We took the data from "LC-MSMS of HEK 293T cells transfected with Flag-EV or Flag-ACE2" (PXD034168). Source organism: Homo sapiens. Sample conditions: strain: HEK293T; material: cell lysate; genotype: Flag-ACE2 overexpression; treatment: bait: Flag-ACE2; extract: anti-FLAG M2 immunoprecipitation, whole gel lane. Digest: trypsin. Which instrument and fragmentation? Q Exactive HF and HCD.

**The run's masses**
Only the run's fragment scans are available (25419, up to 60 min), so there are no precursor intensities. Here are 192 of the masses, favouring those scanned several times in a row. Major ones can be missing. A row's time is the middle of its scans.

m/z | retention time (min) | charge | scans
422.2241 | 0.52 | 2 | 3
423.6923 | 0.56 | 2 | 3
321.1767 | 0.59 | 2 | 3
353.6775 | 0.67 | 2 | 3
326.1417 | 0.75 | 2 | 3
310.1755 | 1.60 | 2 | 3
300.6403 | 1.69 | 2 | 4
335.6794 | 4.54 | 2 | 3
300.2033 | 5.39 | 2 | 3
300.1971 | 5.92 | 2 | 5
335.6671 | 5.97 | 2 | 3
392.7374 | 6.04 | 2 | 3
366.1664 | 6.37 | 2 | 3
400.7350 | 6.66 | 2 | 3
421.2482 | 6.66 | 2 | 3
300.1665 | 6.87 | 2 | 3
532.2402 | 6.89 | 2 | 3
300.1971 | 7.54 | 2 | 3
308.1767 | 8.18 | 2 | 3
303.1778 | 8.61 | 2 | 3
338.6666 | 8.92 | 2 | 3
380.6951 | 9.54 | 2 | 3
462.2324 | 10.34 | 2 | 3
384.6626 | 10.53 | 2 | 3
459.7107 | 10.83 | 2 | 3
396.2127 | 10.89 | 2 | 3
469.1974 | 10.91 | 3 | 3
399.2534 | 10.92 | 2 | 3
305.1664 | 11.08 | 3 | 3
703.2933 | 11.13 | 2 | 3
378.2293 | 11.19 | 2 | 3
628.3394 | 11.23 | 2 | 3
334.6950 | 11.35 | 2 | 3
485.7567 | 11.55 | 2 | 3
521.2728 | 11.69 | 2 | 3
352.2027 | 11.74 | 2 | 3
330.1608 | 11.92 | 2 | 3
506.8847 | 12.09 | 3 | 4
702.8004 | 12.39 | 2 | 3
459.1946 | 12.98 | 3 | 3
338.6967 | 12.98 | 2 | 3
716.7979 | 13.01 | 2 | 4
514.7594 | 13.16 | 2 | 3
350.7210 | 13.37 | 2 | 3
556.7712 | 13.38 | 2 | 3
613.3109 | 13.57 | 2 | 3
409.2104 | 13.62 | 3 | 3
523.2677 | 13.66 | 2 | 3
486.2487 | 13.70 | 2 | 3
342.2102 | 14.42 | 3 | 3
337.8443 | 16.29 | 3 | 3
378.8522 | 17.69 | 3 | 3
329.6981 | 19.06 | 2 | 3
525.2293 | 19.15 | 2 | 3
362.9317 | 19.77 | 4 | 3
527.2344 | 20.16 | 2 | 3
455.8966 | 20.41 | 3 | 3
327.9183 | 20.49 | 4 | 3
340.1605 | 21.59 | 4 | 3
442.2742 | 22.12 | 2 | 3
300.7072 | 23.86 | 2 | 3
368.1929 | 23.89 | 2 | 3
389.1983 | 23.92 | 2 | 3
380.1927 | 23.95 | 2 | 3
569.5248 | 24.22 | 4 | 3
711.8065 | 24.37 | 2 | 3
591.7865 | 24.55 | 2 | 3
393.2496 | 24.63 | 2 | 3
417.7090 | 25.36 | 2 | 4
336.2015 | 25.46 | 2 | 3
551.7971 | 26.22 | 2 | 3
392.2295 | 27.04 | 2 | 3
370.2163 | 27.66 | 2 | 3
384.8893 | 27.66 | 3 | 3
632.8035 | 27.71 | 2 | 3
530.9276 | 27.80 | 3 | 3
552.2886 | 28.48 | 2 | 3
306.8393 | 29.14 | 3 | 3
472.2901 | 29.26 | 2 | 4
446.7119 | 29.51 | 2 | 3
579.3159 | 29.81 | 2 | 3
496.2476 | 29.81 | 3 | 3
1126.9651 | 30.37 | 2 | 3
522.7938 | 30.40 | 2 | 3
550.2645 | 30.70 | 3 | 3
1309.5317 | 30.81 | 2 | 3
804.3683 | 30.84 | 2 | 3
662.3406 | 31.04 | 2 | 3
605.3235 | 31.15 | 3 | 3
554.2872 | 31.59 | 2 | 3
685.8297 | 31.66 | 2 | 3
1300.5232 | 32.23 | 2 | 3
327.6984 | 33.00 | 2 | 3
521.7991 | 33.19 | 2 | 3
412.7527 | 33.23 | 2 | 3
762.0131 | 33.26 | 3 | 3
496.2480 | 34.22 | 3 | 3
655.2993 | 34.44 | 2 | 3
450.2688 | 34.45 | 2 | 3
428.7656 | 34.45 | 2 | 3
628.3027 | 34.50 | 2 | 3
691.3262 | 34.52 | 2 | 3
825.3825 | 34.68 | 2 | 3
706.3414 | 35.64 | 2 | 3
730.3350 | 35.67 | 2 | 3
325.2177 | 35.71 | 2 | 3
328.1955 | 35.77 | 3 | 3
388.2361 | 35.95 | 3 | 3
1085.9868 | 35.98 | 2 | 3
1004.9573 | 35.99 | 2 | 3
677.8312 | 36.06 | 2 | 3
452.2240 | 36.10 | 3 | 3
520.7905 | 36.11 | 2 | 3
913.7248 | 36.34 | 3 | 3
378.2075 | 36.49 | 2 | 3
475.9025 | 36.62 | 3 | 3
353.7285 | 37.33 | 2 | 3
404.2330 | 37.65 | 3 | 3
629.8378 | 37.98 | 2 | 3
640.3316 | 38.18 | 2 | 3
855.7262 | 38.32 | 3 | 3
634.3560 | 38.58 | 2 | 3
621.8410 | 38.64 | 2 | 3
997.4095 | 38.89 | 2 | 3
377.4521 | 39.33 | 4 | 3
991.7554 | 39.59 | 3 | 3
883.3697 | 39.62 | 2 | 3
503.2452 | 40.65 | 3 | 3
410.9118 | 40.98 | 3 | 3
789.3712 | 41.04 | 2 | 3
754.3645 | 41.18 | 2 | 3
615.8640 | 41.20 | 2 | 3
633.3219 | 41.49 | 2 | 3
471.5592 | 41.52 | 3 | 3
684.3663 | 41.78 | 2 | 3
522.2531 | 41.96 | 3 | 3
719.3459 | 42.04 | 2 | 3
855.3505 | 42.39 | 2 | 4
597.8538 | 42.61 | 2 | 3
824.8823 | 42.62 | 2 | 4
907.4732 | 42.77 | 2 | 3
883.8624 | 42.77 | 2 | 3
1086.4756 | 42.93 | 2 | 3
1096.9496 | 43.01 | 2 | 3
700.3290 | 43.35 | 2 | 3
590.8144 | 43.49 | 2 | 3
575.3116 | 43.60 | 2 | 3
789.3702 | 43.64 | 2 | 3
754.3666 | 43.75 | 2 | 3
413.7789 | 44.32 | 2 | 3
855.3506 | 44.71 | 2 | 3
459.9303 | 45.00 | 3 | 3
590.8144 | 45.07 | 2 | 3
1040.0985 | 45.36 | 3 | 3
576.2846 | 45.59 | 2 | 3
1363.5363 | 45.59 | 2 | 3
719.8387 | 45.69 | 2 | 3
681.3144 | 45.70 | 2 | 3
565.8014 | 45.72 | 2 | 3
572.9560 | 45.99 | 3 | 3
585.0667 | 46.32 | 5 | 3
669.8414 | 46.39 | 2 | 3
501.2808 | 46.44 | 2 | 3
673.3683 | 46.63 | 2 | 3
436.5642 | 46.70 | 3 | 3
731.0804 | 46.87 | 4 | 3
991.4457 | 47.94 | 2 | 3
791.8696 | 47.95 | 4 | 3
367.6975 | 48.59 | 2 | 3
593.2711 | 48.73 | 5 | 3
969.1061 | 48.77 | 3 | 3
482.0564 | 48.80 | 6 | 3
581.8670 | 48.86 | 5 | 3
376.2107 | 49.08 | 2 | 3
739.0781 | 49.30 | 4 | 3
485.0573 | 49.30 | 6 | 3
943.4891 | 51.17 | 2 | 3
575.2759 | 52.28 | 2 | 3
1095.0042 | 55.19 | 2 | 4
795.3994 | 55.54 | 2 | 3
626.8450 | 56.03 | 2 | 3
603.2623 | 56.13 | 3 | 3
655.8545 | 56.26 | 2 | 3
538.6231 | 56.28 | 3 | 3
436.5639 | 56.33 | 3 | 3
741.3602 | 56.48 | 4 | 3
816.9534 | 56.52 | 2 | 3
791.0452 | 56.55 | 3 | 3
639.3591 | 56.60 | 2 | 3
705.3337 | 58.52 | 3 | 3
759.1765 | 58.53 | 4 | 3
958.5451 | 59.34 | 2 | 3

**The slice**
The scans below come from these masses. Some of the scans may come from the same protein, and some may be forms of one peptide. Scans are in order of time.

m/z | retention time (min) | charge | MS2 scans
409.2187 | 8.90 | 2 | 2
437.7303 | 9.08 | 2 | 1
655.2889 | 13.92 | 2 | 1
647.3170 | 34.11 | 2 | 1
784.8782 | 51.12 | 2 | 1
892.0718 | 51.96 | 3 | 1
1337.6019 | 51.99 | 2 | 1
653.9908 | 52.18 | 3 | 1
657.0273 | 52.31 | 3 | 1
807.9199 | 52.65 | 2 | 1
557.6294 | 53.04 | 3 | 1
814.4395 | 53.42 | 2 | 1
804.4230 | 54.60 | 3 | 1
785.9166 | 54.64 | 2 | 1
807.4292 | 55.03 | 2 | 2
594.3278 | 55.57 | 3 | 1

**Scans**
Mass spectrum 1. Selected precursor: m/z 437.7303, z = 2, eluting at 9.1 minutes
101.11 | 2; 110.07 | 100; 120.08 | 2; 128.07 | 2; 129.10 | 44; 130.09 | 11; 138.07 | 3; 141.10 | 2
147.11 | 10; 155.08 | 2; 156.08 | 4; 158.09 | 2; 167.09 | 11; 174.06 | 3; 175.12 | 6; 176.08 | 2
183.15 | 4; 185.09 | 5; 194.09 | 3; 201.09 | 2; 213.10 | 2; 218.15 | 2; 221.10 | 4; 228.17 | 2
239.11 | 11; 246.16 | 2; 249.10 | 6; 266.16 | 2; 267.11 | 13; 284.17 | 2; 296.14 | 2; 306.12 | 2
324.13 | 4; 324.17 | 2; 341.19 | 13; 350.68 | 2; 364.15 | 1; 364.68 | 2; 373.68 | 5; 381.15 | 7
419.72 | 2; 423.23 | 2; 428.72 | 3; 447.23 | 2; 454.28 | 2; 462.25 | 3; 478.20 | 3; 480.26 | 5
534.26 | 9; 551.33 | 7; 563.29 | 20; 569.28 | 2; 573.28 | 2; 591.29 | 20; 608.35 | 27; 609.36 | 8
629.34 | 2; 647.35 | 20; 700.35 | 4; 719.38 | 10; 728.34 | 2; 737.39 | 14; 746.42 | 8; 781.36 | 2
Assigned peaks:
101.11: imm. K
110.07: imm. H
129.10: y1-H2O
130.09: y1-NH3
147.11: y1
155.08: int(GP)
239.11: a2
249.10: b2-H2O
267.11: b2
296.14: a3
306.12: b3-H2O
324.13: b3
324.17: y2-NH3
341.19: y2
364.68: b6 2+
428.72: parent-H2O 2+
454.28: y3
462.25: int(GPLH[+57.0215])
534.26: b5
551.33: y4
608.35: y5
700.35: a6
719.38: y6-H2O
728.34: b6
737.39: y6
ID: HEGPLH[+57.0215]K
How sure: likely
Source protein: Angiotensin-converting enzyme 2 (ACE2, Q9BYF1), if the peptide is right

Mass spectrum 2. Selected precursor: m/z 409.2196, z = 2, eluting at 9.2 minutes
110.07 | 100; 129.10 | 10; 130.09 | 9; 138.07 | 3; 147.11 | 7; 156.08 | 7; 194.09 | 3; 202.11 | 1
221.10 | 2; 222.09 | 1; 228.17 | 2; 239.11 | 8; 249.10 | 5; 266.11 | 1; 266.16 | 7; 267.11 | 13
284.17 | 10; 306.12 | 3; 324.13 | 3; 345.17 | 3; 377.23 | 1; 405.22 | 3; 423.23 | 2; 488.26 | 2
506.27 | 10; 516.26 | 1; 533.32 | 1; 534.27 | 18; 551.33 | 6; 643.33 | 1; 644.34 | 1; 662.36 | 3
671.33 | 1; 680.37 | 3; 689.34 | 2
Assigned peaks:
110.07: imm. H
129.10: y1-H2O
130.09: y1-NH3
147.11: y1
239.11: a2
249.10: b2-H2O
266.16: y2-H2O
267.11: b2
284.17: y2
306.12: b3-H2O
324.13: b3
405.22: int(GPLH)
506.27: a5
516.26: b5-H2O
534.27: b5
551.33: y5
643.33: a6
662.36: y6-H2O
671.33: b6
680.37: y6
ID: HEGPLHK
How sure: near certain
Source protein: Angiotensin-converting enzyme 2 (ACE2, Q9BYF1)

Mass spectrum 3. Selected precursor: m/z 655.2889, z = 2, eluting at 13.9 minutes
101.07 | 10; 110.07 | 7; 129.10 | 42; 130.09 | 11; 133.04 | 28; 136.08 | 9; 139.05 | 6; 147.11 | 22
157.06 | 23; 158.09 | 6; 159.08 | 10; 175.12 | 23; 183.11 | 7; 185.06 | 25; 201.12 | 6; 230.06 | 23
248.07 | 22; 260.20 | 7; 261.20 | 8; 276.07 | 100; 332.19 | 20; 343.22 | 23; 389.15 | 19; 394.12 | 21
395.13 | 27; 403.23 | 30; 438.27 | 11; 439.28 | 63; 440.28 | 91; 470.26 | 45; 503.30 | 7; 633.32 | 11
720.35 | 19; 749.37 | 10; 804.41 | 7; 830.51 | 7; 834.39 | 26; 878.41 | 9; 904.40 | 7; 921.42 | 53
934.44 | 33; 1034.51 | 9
Assigned peaks:
101.07: imm. Q
129.10: y1-H2O
130.09: y1-NH3
133.04: a1
147.11: y1
183.11: int(IS-H2O)
201.12: int(IS)
248.07: a2
276.07: b2
332.19: y3
389.15: b3
403.23: y4
633.32: y6
720.35: y7
834.39: y8
904.40: y9-NH3
921.42: y9
1034.51: y10
ID: C[+57.0215]DISNSTEAGQK
How sure: near certain
Source protein: Angiotensin-converting enzyme 2 (ACE2, Q9BYF1)

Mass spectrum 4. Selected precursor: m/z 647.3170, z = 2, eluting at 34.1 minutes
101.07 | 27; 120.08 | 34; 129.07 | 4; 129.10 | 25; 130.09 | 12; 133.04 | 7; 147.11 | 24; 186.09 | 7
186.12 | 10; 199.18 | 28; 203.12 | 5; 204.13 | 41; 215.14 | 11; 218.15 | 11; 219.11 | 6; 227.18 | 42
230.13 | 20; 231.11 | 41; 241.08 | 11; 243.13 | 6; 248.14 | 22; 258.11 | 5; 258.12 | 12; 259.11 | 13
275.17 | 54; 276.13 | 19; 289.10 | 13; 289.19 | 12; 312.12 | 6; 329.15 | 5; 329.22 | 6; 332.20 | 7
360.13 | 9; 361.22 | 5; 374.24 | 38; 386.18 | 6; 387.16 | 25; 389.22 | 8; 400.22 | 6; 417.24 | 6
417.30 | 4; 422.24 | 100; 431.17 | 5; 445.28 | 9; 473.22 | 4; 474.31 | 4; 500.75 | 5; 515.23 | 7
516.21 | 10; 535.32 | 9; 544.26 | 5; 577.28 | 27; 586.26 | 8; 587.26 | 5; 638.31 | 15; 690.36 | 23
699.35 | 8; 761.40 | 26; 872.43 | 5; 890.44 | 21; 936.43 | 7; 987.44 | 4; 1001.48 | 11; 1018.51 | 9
Assigned peaks:
101.07: a1
120.08: imm. F
129.10: y1-H2O
130.09: y1-NH3
133.04: imm. C(cam)
147.11: y1
218.15: y2
248.14: a2
258.12: b2-H2O
259.11: b2-NH3
276.13: b2
289.10: int(C[+57.0215]Q)
289.19: y3
329.15: int(QEA)
360.13: int(C[+57.0215]QA)
386.18: b3-H2O
387.16: b3-NH3
400.22: y4-NH3
417.24: y4
431.17: int(C[+57.0215]QAA)
473.22: int(ALC[+57.0215]Q)
500.75: y9-H2O 2+
515.23: b4-H2O
516.21: b4-NH3
577.28: y5
586.26: b5-H2O
638.31: parent-H2O 2+
690.36: y6
699.35: b6-H2O
761.40: y7
872.43: y8-H2O
890.44: y8
987.44: b8-H2O
1001.48: y9-NH3
1018.51: y9
ID: QFQEALC[+57.0215]QAAK
How sure: near certain
Source protein: Angiotensin-converting enzyme 2 (ACE2, Q9BYF1)

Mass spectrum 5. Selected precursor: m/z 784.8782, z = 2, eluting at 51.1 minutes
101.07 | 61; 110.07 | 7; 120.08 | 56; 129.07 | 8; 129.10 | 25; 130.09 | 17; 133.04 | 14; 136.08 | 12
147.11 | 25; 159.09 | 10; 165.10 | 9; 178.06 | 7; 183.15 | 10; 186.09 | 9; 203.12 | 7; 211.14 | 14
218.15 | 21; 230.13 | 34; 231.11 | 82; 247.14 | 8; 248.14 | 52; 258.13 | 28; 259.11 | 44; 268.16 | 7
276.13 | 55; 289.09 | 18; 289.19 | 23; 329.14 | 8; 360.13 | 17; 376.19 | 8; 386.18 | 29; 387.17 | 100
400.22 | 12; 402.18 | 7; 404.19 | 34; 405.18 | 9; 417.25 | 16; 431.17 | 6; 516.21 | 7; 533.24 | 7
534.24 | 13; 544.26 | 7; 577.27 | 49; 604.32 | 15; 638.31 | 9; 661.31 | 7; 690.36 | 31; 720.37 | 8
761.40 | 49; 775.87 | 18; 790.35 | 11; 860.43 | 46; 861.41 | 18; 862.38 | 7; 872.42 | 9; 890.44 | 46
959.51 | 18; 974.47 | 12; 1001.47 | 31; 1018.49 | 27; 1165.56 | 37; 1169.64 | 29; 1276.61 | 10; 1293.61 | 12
Against scan 4, the neutral mass is about 275.12 Da heavier. Shared peaks include that scan's y2, y3, y4, y5, y6, y7, y8 and y9.
Assigned peaks:
101.07: a1
120.08: imm. F
129.10: y1-H2O
130.09: y1-NH3
133.04: imm. C(cam)
147.11: y1
218.15: y2
248.14: a2
258.13: b2-H2O
259.11: b2-NH3
276.13: b2
289.09: int(C[+57.0215]Q)
289.19: y3
329.14: int(QEA)
360.13: int(C[+57.0215]QA)
386.18: b3-H2O
387.17: b3-NH3
400.22: y4-NH3
402.18: int(LC[+57.0215]Q)
404.19: b3
417.25: y4
431.17: int(C[+57.0215]QAA)
533.24: b4-H2O
534.24: b4-NH3
577.27: y5
638.31: y11-H2O 2+
661.31: b5-H2O
690.36: y6
761.40: y7
775.87: parent-H2O 2+
790.35: b6-H2O
872.42: y8-H2O
890.44: y8
974.47: b8-H2O
1001.47: y9-NH3
1018.49: y9
1165.56: y10
1293.61: y11
ID: QFQFQEALC[+57.0215]QAAK
How sure: near certain
Source protein: Angiotensin-converting enzyme 2 (ACE2, Q9BYF1)

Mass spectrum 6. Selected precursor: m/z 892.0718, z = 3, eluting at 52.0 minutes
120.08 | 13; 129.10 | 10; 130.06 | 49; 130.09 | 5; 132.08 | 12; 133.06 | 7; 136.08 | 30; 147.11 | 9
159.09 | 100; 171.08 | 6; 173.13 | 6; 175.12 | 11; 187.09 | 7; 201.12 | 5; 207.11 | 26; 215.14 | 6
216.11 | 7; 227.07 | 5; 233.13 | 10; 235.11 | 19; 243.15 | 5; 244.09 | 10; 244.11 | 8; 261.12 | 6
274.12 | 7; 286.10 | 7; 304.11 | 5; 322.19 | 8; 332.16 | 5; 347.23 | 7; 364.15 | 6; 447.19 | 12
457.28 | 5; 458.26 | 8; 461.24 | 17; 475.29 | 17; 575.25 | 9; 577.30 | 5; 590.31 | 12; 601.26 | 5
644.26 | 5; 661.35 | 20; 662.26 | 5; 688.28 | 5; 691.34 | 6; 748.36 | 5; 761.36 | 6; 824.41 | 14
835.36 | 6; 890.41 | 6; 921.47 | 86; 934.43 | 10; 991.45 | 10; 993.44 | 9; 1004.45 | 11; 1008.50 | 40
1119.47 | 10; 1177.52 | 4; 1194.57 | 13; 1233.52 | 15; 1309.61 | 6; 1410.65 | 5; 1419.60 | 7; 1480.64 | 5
Assigned peaks:
120.08: imm. F
129.10: y1-H2O
130.09: y1-NH3
136.08: imm. Y
147.11: y1
159.09: imm. W
173.13: int(SI-CO)
201.12: int(SI)
216.11: int(GW-CO)
227.07: b2-NH3
233.13: int(PY-CO)
235.11: b4-NH3 2+
243.15: int(NK)
244.09: b2
244.11: int(GW)
261.12: int(PY)
274.12: int(WS)
286.10: int(STD-H2O)
304.11: int(STD)
332.16: int(PYA)
347.23: y3
447.19: int(PYAD)
457.28: y4-H2O
458.26: y4-NH3
461.24: y8 2+
475.29: y4
575.25: int(PYADQ)
590.31: y5
601.26: b5
661.35: y6
824.41: y7
835.36: b7
921.47: y8
934.43: b8
991.45: b9
1008.50: y9
1177.52: b10
1194.57: y10
1309.61: y11
1410.65: y12
1480.64: b13
ID: DQNKN[+0.9840]SFVGWSTDWSPYADQSIK
How sure: toss-up
Other contenders: DQN[+0.9840]KNSFVGWSTDWSPYADQSIK (toss-up)
Localization is not certain.
Source protein: Angiotensin-converting enzyme 2 (ACE2, Q9BYF1)

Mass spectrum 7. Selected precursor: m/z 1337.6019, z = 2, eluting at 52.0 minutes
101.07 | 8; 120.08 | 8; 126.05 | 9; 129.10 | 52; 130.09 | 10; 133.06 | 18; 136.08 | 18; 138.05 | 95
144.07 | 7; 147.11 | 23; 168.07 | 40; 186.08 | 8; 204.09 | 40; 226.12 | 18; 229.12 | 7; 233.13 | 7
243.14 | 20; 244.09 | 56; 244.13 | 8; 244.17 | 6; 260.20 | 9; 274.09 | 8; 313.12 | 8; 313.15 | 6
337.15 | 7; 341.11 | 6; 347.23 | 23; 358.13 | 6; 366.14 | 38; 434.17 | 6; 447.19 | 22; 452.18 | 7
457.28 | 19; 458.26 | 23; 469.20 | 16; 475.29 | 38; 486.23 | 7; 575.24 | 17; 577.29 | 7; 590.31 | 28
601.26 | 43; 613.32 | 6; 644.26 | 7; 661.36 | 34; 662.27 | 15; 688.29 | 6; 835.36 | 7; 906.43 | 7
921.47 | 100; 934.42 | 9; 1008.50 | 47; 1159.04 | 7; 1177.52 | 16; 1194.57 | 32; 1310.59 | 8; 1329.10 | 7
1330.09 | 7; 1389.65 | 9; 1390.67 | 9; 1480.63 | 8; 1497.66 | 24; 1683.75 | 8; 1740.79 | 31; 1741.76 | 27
Assigned peaks:
101.07: imm. Q
120.08: imm. F
129.10: y1-H2O
130.09: y1-NH3
136.08: imm. Y
147.11: y1
243.14: int(NK)
244.09: b2
244.13: int(KN[+0.9840])
260.20: y2
341.11: b3-NH3
347.23: y3
358.13: b3
447.19: int(PYAD)
457.28: y4-H2O
458.26: y4-NH3
469.20: b4-NH3
475.29: y4
486.23: b4
575.24: int(PYADQ)
590.31: y5
601.26: b5
661.36: y6
688.29: b6
835.36: b7
906.43: a8
921.47: y8
934.42: b8
1008.50: y9
1159.04: y20 2+
1177.52: b10
1194.57: y10
1329.10: parent-NH3 2+
1480.63: b13
1683.75: y14
1740.79: y15
ID: DQNKN[+0.9840]SFVGWSTDWSPYADQSIK
How sure: near certain
Source protein: Angiotensin-converting enzyme 2 (ACE2, Q9BYF1)

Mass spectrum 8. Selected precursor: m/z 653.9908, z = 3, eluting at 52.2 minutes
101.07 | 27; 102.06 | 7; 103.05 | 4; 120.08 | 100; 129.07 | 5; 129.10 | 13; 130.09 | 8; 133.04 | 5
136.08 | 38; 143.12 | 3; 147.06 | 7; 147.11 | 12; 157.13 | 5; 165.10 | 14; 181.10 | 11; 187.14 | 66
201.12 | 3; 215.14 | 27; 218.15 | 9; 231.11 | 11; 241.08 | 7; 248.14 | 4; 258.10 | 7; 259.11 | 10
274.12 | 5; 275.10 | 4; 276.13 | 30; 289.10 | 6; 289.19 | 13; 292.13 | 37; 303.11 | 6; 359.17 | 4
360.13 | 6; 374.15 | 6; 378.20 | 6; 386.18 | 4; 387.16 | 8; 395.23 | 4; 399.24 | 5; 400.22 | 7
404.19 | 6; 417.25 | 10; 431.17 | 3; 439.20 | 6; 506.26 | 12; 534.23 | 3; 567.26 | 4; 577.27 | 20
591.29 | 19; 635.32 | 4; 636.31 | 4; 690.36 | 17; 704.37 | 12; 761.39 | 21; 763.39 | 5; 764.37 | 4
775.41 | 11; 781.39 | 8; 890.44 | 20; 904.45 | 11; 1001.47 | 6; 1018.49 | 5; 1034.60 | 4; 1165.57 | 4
Assigned peaks: no ion series assigned
ID: no reliable match

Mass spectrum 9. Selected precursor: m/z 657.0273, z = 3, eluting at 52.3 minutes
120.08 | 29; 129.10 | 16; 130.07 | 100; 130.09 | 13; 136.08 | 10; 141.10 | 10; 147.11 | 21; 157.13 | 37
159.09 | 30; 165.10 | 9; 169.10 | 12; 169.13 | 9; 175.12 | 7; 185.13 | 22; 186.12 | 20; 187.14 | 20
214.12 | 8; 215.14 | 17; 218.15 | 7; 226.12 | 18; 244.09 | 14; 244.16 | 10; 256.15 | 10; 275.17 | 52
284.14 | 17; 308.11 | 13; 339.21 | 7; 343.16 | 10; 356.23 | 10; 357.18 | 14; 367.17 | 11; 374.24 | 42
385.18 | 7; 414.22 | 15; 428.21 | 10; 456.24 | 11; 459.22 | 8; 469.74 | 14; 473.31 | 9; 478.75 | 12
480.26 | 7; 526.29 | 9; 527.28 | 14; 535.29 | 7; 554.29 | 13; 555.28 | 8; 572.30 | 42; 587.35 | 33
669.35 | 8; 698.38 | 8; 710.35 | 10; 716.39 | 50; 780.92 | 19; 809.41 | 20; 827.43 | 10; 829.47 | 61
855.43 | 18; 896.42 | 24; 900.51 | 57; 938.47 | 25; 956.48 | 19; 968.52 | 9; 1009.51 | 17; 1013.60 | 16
Assigned peaks:
129.10: y1-H2O
130.09: y1-NH3
147.11: y1
157.13: int(LA-CO)
159.09: imm. W
185.13: int(LA)
186.12: int(GK)
187.14: int(TL-CO)
214.12: int(NV)
215.14: int(TL)
218.15: y2
244.09: int(EN)
256.15: int(PW-CO)
275.17: y3
284.14: int(PW)
339.21: b3-NH3
343.16: int(ENV)
356.23: b3
357.18: int(LEN)
367.17: int(PWT-H2O)
374.24: y4
385.18: int(PWT)
456.24: int(LENV)
469.74: b8-H2O 2+
473.31: y5
478.75: b8 2+
535.29: b9 2+
554.29: b5-H2O
572.30: b5
587.35: y6
669.35: b6
698.38: y7-H2O
716.39: y7
829.47: y8
855.43: b7
900.51: y9
938.47: b8-H2O
956.48: b8
1013.60: y10
ID: [+57.0215]-LGKSEPWTLALENVVGAK
How sure: toss-up
Other contenders: LGK[+57.0215]SEPWTLALENVVGAK (long shot); LGKSE[+57.0215]PWTLALENVVGAK (long shot)
Localization is not certain.
Source protein: Angiotensin-converting enzyme 2 (ACE2, Q9BYF1), if the peptide is right

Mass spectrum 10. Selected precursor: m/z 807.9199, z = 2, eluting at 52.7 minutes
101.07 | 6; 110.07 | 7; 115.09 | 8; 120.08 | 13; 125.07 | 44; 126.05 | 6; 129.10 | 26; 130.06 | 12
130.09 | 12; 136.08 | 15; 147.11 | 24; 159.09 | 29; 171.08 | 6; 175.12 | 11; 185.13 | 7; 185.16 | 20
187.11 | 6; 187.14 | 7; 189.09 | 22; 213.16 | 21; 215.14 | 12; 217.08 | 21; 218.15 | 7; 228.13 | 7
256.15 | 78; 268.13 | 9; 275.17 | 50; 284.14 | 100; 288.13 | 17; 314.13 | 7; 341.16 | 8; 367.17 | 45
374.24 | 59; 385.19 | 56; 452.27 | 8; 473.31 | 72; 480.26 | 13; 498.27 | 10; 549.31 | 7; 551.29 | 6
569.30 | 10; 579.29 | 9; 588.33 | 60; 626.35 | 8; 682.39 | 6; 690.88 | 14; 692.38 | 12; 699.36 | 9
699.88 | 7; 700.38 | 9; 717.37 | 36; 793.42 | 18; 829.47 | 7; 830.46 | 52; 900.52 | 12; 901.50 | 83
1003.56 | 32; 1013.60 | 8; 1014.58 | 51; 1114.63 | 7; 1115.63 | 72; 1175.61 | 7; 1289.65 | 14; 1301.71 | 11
Assigned peaks:
129.10: y1-H2O
130.09: y1-NH3
147.11: y1
159.09: imm. W
185.13: int(LA)
187.14: int(TL-CO)
189.09: a2
215.14: int(TL)
217.08: b2
218.15: y2
228.13: int(VGA)
256.15: int(PW-CO)
275.17: y3
284.14: int(PW)
288.13: int(WT)
314.13: b3
367.17: int(PWT-H2O)
374.24: y4
385.19: int(PWT)
473.31: y5
498.27: int(PWTL)
549.31: y11-H2O 2+
569.30: int(PWTLA)
588.33: y6
682.39: int(PWTLAL)
690.88: y13-H2O 2+
699.36: y7-H2O
699.88: y13 2+
700.38: y13 2+ isotope
717.37: y7
830.46: y8
901.50: y9
1014.58: y10
1115.63: y11
1301.71: y12
ID: SEPWTLALEN[+0.9840]VVGAK
How sure: near certain
Source protein: Angiotensin-converting enzyme 2 (ACE2, Q9BYF1)

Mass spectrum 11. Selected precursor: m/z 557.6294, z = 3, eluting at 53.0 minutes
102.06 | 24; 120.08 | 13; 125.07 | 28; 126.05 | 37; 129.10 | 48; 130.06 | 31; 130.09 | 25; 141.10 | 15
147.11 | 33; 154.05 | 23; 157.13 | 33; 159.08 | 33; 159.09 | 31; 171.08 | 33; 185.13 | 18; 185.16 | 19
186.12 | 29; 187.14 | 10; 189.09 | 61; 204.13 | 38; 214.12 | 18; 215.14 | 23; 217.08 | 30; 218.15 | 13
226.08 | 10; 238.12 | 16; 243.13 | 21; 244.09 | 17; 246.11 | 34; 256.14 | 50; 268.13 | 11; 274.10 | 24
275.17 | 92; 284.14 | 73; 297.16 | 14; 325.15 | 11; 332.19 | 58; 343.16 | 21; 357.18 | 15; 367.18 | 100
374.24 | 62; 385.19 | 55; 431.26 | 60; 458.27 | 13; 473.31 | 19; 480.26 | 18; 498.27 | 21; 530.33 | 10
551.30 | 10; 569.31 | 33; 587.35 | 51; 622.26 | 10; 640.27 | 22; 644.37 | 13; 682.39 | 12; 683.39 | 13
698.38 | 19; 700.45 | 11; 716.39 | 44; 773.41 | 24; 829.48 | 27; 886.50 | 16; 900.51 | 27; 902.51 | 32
Relative to scan 10, this peptide measures about 56.04 Da heavier. Recurring here: scan 10's y1, y2, y3, y4 and y5.
Assigned peaks:
102.06: imm. E
129.10: y1-H2O
130.09: y1-NH3
147.11: y1
159.09: imm. W
218.15: y2
246.11: a2
274.10: b2
275.17: y3
343.16: a3
357.18: int(LEN)
367.18: int(PWT-H2O)
374.24: y4
385.19: int(PWT)
473.31: y5
498.27: int(PWTL)
569.31: int(PWTLA)
587.35: y6
640.27: b5-H2O
682.39: int(PWTLAL)
698.38: y7-H2O
716.39: y7
829.48: y8
900.51: y9
ID: [+57.0215]-SEPWTLALENVVGAK
How sure: toss-up
Other contenders: SE[+57.0215]PWTLALENVVGAK (long shot)
Localization is not certain.
Source protein: Angiotensin-converting enzyme 2 (ACE2, Q9BYF1), if the peptide is right

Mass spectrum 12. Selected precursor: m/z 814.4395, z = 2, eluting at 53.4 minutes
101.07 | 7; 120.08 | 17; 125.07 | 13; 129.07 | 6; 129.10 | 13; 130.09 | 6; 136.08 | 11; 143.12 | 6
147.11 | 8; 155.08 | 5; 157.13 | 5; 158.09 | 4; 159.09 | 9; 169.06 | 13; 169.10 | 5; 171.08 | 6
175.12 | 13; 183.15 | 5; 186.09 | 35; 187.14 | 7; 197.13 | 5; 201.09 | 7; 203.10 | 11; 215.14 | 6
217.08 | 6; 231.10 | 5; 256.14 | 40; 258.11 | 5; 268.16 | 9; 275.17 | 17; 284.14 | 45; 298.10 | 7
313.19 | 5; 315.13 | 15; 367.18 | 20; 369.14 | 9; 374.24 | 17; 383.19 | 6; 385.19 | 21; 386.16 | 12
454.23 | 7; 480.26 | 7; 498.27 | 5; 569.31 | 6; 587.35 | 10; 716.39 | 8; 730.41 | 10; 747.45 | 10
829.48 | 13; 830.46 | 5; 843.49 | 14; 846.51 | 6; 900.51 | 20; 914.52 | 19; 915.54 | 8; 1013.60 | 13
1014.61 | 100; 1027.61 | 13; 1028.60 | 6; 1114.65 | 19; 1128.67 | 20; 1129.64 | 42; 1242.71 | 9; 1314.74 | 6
Relative to scan 10, this peptide measures about 13.04 Da heavier. The peaks in common include scan 10's b2, y1, y3 and y4. Moved by the same mass: that scan's y7 to 730.41, y8 to 843.49, y9 to 914.52, y10 to 1027.61, y11 to 1128.67.
Assigned peaks:
129.10: y1-H2O
130.09: y1-NH3
147.11: y1
159.09: imm. W
217.08: b2
275.17: y3
374.24: y4
587.35: y6
730.41: y7
843.49: y8
914.52: y9
1027.61: y10
1128.67: y11
1314.74: y12
ID: SEPWTLALE[+14.0157]NVVGAK
How sure: toss-up
Other contenders: SE[+14.0157]PWTLALENVVGAK (long shot)
Localization is not certain.
Source protein: Angiotensin-converting enzyme 2 (ACE2, Q9BYF1), if the peptide is right

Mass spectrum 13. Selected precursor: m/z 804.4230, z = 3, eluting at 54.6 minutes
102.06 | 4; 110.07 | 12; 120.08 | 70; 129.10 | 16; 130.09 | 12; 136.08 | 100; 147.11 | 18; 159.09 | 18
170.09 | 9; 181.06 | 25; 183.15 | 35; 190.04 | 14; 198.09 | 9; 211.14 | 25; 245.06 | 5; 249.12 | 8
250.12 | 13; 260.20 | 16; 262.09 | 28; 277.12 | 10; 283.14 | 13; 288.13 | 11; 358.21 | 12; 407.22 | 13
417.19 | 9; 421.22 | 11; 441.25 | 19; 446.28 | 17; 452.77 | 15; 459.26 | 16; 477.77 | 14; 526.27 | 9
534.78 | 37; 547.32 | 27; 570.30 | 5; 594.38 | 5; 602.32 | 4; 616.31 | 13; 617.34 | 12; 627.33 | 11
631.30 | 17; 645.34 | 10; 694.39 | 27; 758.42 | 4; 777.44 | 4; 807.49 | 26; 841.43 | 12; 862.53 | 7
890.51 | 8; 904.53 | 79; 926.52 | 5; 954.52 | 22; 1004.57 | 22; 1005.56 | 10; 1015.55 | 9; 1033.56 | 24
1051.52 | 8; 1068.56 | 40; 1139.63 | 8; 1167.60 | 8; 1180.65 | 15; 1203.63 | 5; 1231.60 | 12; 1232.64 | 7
Assigned peaks:
102.06: imm. E
120.08: imm. F
129.10: y1-H2O
130.09: y1-NH3
136.08: imm. Y
147.11: y1
159.09: imm. W
183.15: int(PL-CO)
198.09: b2-CH4SO
211.14: int(PL)
245.06: b2-NH3
249.12: int(FT)
260.20: y2
262.09: b2
277.12: int(FE)
288.13: int(TW)
358.21: int(PLF)
421.22: b7 2+
446.28: y3
452.77: y7 2+
459.26: int(PLFT)
477.77: b8 2+
526.27: b9-NH3 2+
534.78: b9 2+
547.32: y4
616.31: b10 2+
631.30: b5
645.34: int(PLFTW)
694.39: y5
841.43: b7
904.53: y7
926.52: a8
954.52: b8
1004.57: b9-CH4SO
1033.56: y8
1068.56: b9
1180.65: y9
ID: NM[+15.9949]NVRPLLNYFEPLFTWLK
How sure: near certain
Source protein: Angiotensin-converting enzyme 2 (ACE2, Q9BYF1)

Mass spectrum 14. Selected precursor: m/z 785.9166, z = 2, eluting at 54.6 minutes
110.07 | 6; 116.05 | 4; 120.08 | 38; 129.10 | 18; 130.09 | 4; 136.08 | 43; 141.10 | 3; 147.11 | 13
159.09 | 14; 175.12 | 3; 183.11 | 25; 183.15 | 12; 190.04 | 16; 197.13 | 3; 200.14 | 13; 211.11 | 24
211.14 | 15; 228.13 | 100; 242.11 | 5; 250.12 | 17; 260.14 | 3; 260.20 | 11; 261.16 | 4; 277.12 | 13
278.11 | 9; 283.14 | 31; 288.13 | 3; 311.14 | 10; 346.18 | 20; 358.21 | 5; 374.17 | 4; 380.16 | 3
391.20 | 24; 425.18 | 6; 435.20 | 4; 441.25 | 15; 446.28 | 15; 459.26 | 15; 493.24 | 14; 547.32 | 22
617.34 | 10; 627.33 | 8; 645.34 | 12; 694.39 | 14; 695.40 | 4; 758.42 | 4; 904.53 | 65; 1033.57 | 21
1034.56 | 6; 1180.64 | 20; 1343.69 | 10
Compared with scan 13, the neutral mass is about 840.43 Da lighter. Shared peaks include scan 13's y1, y2, y3, y4, y5, y7, y8 and y9. Shifted by that mass: that scan's b9 to 228.13 (b2 here).
Assigned peaks:
120.08: imm. F
129.10: y1-H2O
130.09: y1-NH3
136.08: imm. Y
147.11: y1
159.09: imm. W
183.15: int(PL-CO)
200.14: a2
211.11: b2-NH3
211.14: int(PL)
228.13: b2
250.12: int(NY-CO)
260.14: int(TW-CO)
260.20: y2
261.16: int(LF)
277.12: int(FE)
278.11: int(NY)
283.14: int(YF-CO)
288.13: int(TW)
311.14: int(YF)
358.21: int(PLF)
374.17: b3-NH3
391.20: b3
425.18: int(NYF)
435.20: int(FTW)
446.28: y3
459.26: int(PLFT)
547.32: y4
645.34: int(PLFTW)
694.39: y5
758.42: int(PLFTWL)
904.53: y7
1033.57: y8
1180.64: y9
1343.69: y10
ID: LNYFEPLFTWLK
How sure: near certain
Source protein: Angiotensin-converting enzyme 2 (ACE2, Q9BYF1)

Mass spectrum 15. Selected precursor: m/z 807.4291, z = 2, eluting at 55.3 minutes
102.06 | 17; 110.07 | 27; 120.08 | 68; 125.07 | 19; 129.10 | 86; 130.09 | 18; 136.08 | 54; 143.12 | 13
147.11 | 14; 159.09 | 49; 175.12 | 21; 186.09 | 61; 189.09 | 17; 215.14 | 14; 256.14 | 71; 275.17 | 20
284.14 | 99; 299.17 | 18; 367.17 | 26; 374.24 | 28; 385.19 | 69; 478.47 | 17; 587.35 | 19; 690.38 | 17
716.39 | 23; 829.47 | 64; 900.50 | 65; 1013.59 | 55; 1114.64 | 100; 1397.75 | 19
Relative to scan 10, the neutral mass is about 0.98 Da lighter. Recurring here: scan 10's y1, y3 and y4. Moved by the same mass: scan 10's y6 to 587.35, y7 to 716.39, y8 to 829.47, y9 to 900.50, y10 to 1013.59.
Assigned peaks:
102.06: imm. E
129.10: y1-H2O
130.09: y1-NH3
147.11: y1
159.09: imm. W
189.09: a2
215.14: int(TL)
256.14: int(PW-CO)
275.17: y3
284.14: int(PW)
367.17: int(PWT-H2O)
374.24: y4
385.19: int(PWT)
587.35: y6
690.38: y13-H2O 2+
716.39: y7
829.47: y8
900.50: y9
1013.59: y10
1114.64: y11
ID: SEPWTLALENVVGAK
How sure: near certain
Source protein: Angiotensin-converting enzyme 2 (ACE2, Q9BYF1)

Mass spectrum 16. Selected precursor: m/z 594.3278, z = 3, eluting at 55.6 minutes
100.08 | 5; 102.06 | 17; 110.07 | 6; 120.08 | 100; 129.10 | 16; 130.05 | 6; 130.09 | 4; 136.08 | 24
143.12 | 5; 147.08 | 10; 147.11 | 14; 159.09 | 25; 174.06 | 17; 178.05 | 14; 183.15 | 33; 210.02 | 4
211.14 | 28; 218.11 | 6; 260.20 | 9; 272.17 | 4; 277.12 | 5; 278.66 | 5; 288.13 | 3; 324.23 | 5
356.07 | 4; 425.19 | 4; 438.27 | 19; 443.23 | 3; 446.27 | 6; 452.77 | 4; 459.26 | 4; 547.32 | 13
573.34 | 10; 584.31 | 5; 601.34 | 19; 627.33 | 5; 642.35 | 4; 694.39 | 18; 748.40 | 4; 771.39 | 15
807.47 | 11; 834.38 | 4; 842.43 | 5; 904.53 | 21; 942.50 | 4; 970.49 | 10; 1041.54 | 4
Relative to scan 14, the neutral mass is about 210.14 Da heavier. Shared peaks include scan 14's y1, y2, y3, y4, y5 and y7. Shifted by that mass: that scan's b2 to 438.27 (b4 here), b3 to 601.34 (b5 here).
Assigned peaks:
102.06: imm. E
120.08: imm. F
129.10: y1-H2O
130.09: y1-NH3
136.08: imm. Y
147.11: y1
159.09: imm. W
183.15: a2
211.14: b2
260.20: y2
277.12: int(FE)
288.13: int(TW)
324.23: b3
438.27: b4
446.27: y3
452.77: y7 2+
459.26: int(PLFT)
547.32: y4
573.34: a5
584.31: b5-NH3
601.34: b5
694.39: y5
748.40: b6
807.47: y6
904.53: y7
ID: PLLNYFEPLFTWLK
How sure: near certain
Source protein: Angiotensin-converting enzyme 2 (ACE2, Q9BYF1)

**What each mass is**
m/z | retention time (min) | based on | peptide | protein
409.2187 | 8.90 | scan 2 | HEGPLHK | ACE2
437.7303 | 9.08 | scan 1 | HEGPLH[+57.0215]K (uncertain) | ACE2, if the peptide is right
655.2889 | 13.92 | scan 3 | C[+57.0215]DISNSTEAGQK | ACE2
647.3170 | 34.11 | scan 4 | QFQEALC[+57.0215]QAAK | ACE2
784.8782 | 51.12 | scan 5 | QFQFQEALC[+57.0215]QAAK | ACE2
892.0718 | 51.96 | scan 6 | DQNKN[+0.9840]SFVGWSTDWSPYADQSIK (site uncertain) | ACE2
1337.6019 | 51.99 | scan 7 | DQNKN[+0.9840]SFVGWSTDWSPYADQSIK | ACE2
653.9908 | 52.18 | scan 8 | unknown | -
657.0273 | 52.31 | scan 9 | [+57.0215]-LGKSEPWTLALENVVGAK (only a guess) | ACE2, if the peptide is right
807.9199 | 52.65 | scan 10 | SEPWTLALEN[+0.9840]VVGAK | ACE2
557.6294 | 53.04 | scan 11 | [+57.0215]-SEPWTLALENVVGAK (uncertain) | ACE2, if the peptide is right
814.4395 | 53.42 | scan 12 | SEPWTLALE[+14.0157]NVVGAK (uncertain) | ACE2, if the peptide is right
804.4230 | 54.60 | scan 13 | NM[+15.9949]NVRPLLNYFEPLFTWLK | ACE2
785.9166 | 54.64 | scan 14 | LNYFEPLFTWLK | ACE2
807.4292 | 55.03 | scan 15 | SEPWTLALENVVGAK | ACE2
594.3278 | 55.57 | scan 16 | PLLNYFEPLFTWLK | ACE2

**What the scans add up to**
- Scans 2, 3, 4, 5, 6, 7, 10, 13, 14, 15 and 16: 9 peptides of Angiotensin-converting enzyme 2 (ACE2, Q9BYF1). These scans cover residues 522-553 and 563-619 of its 805 residues. Scans 1, 9, 11 and 12 may belong here too.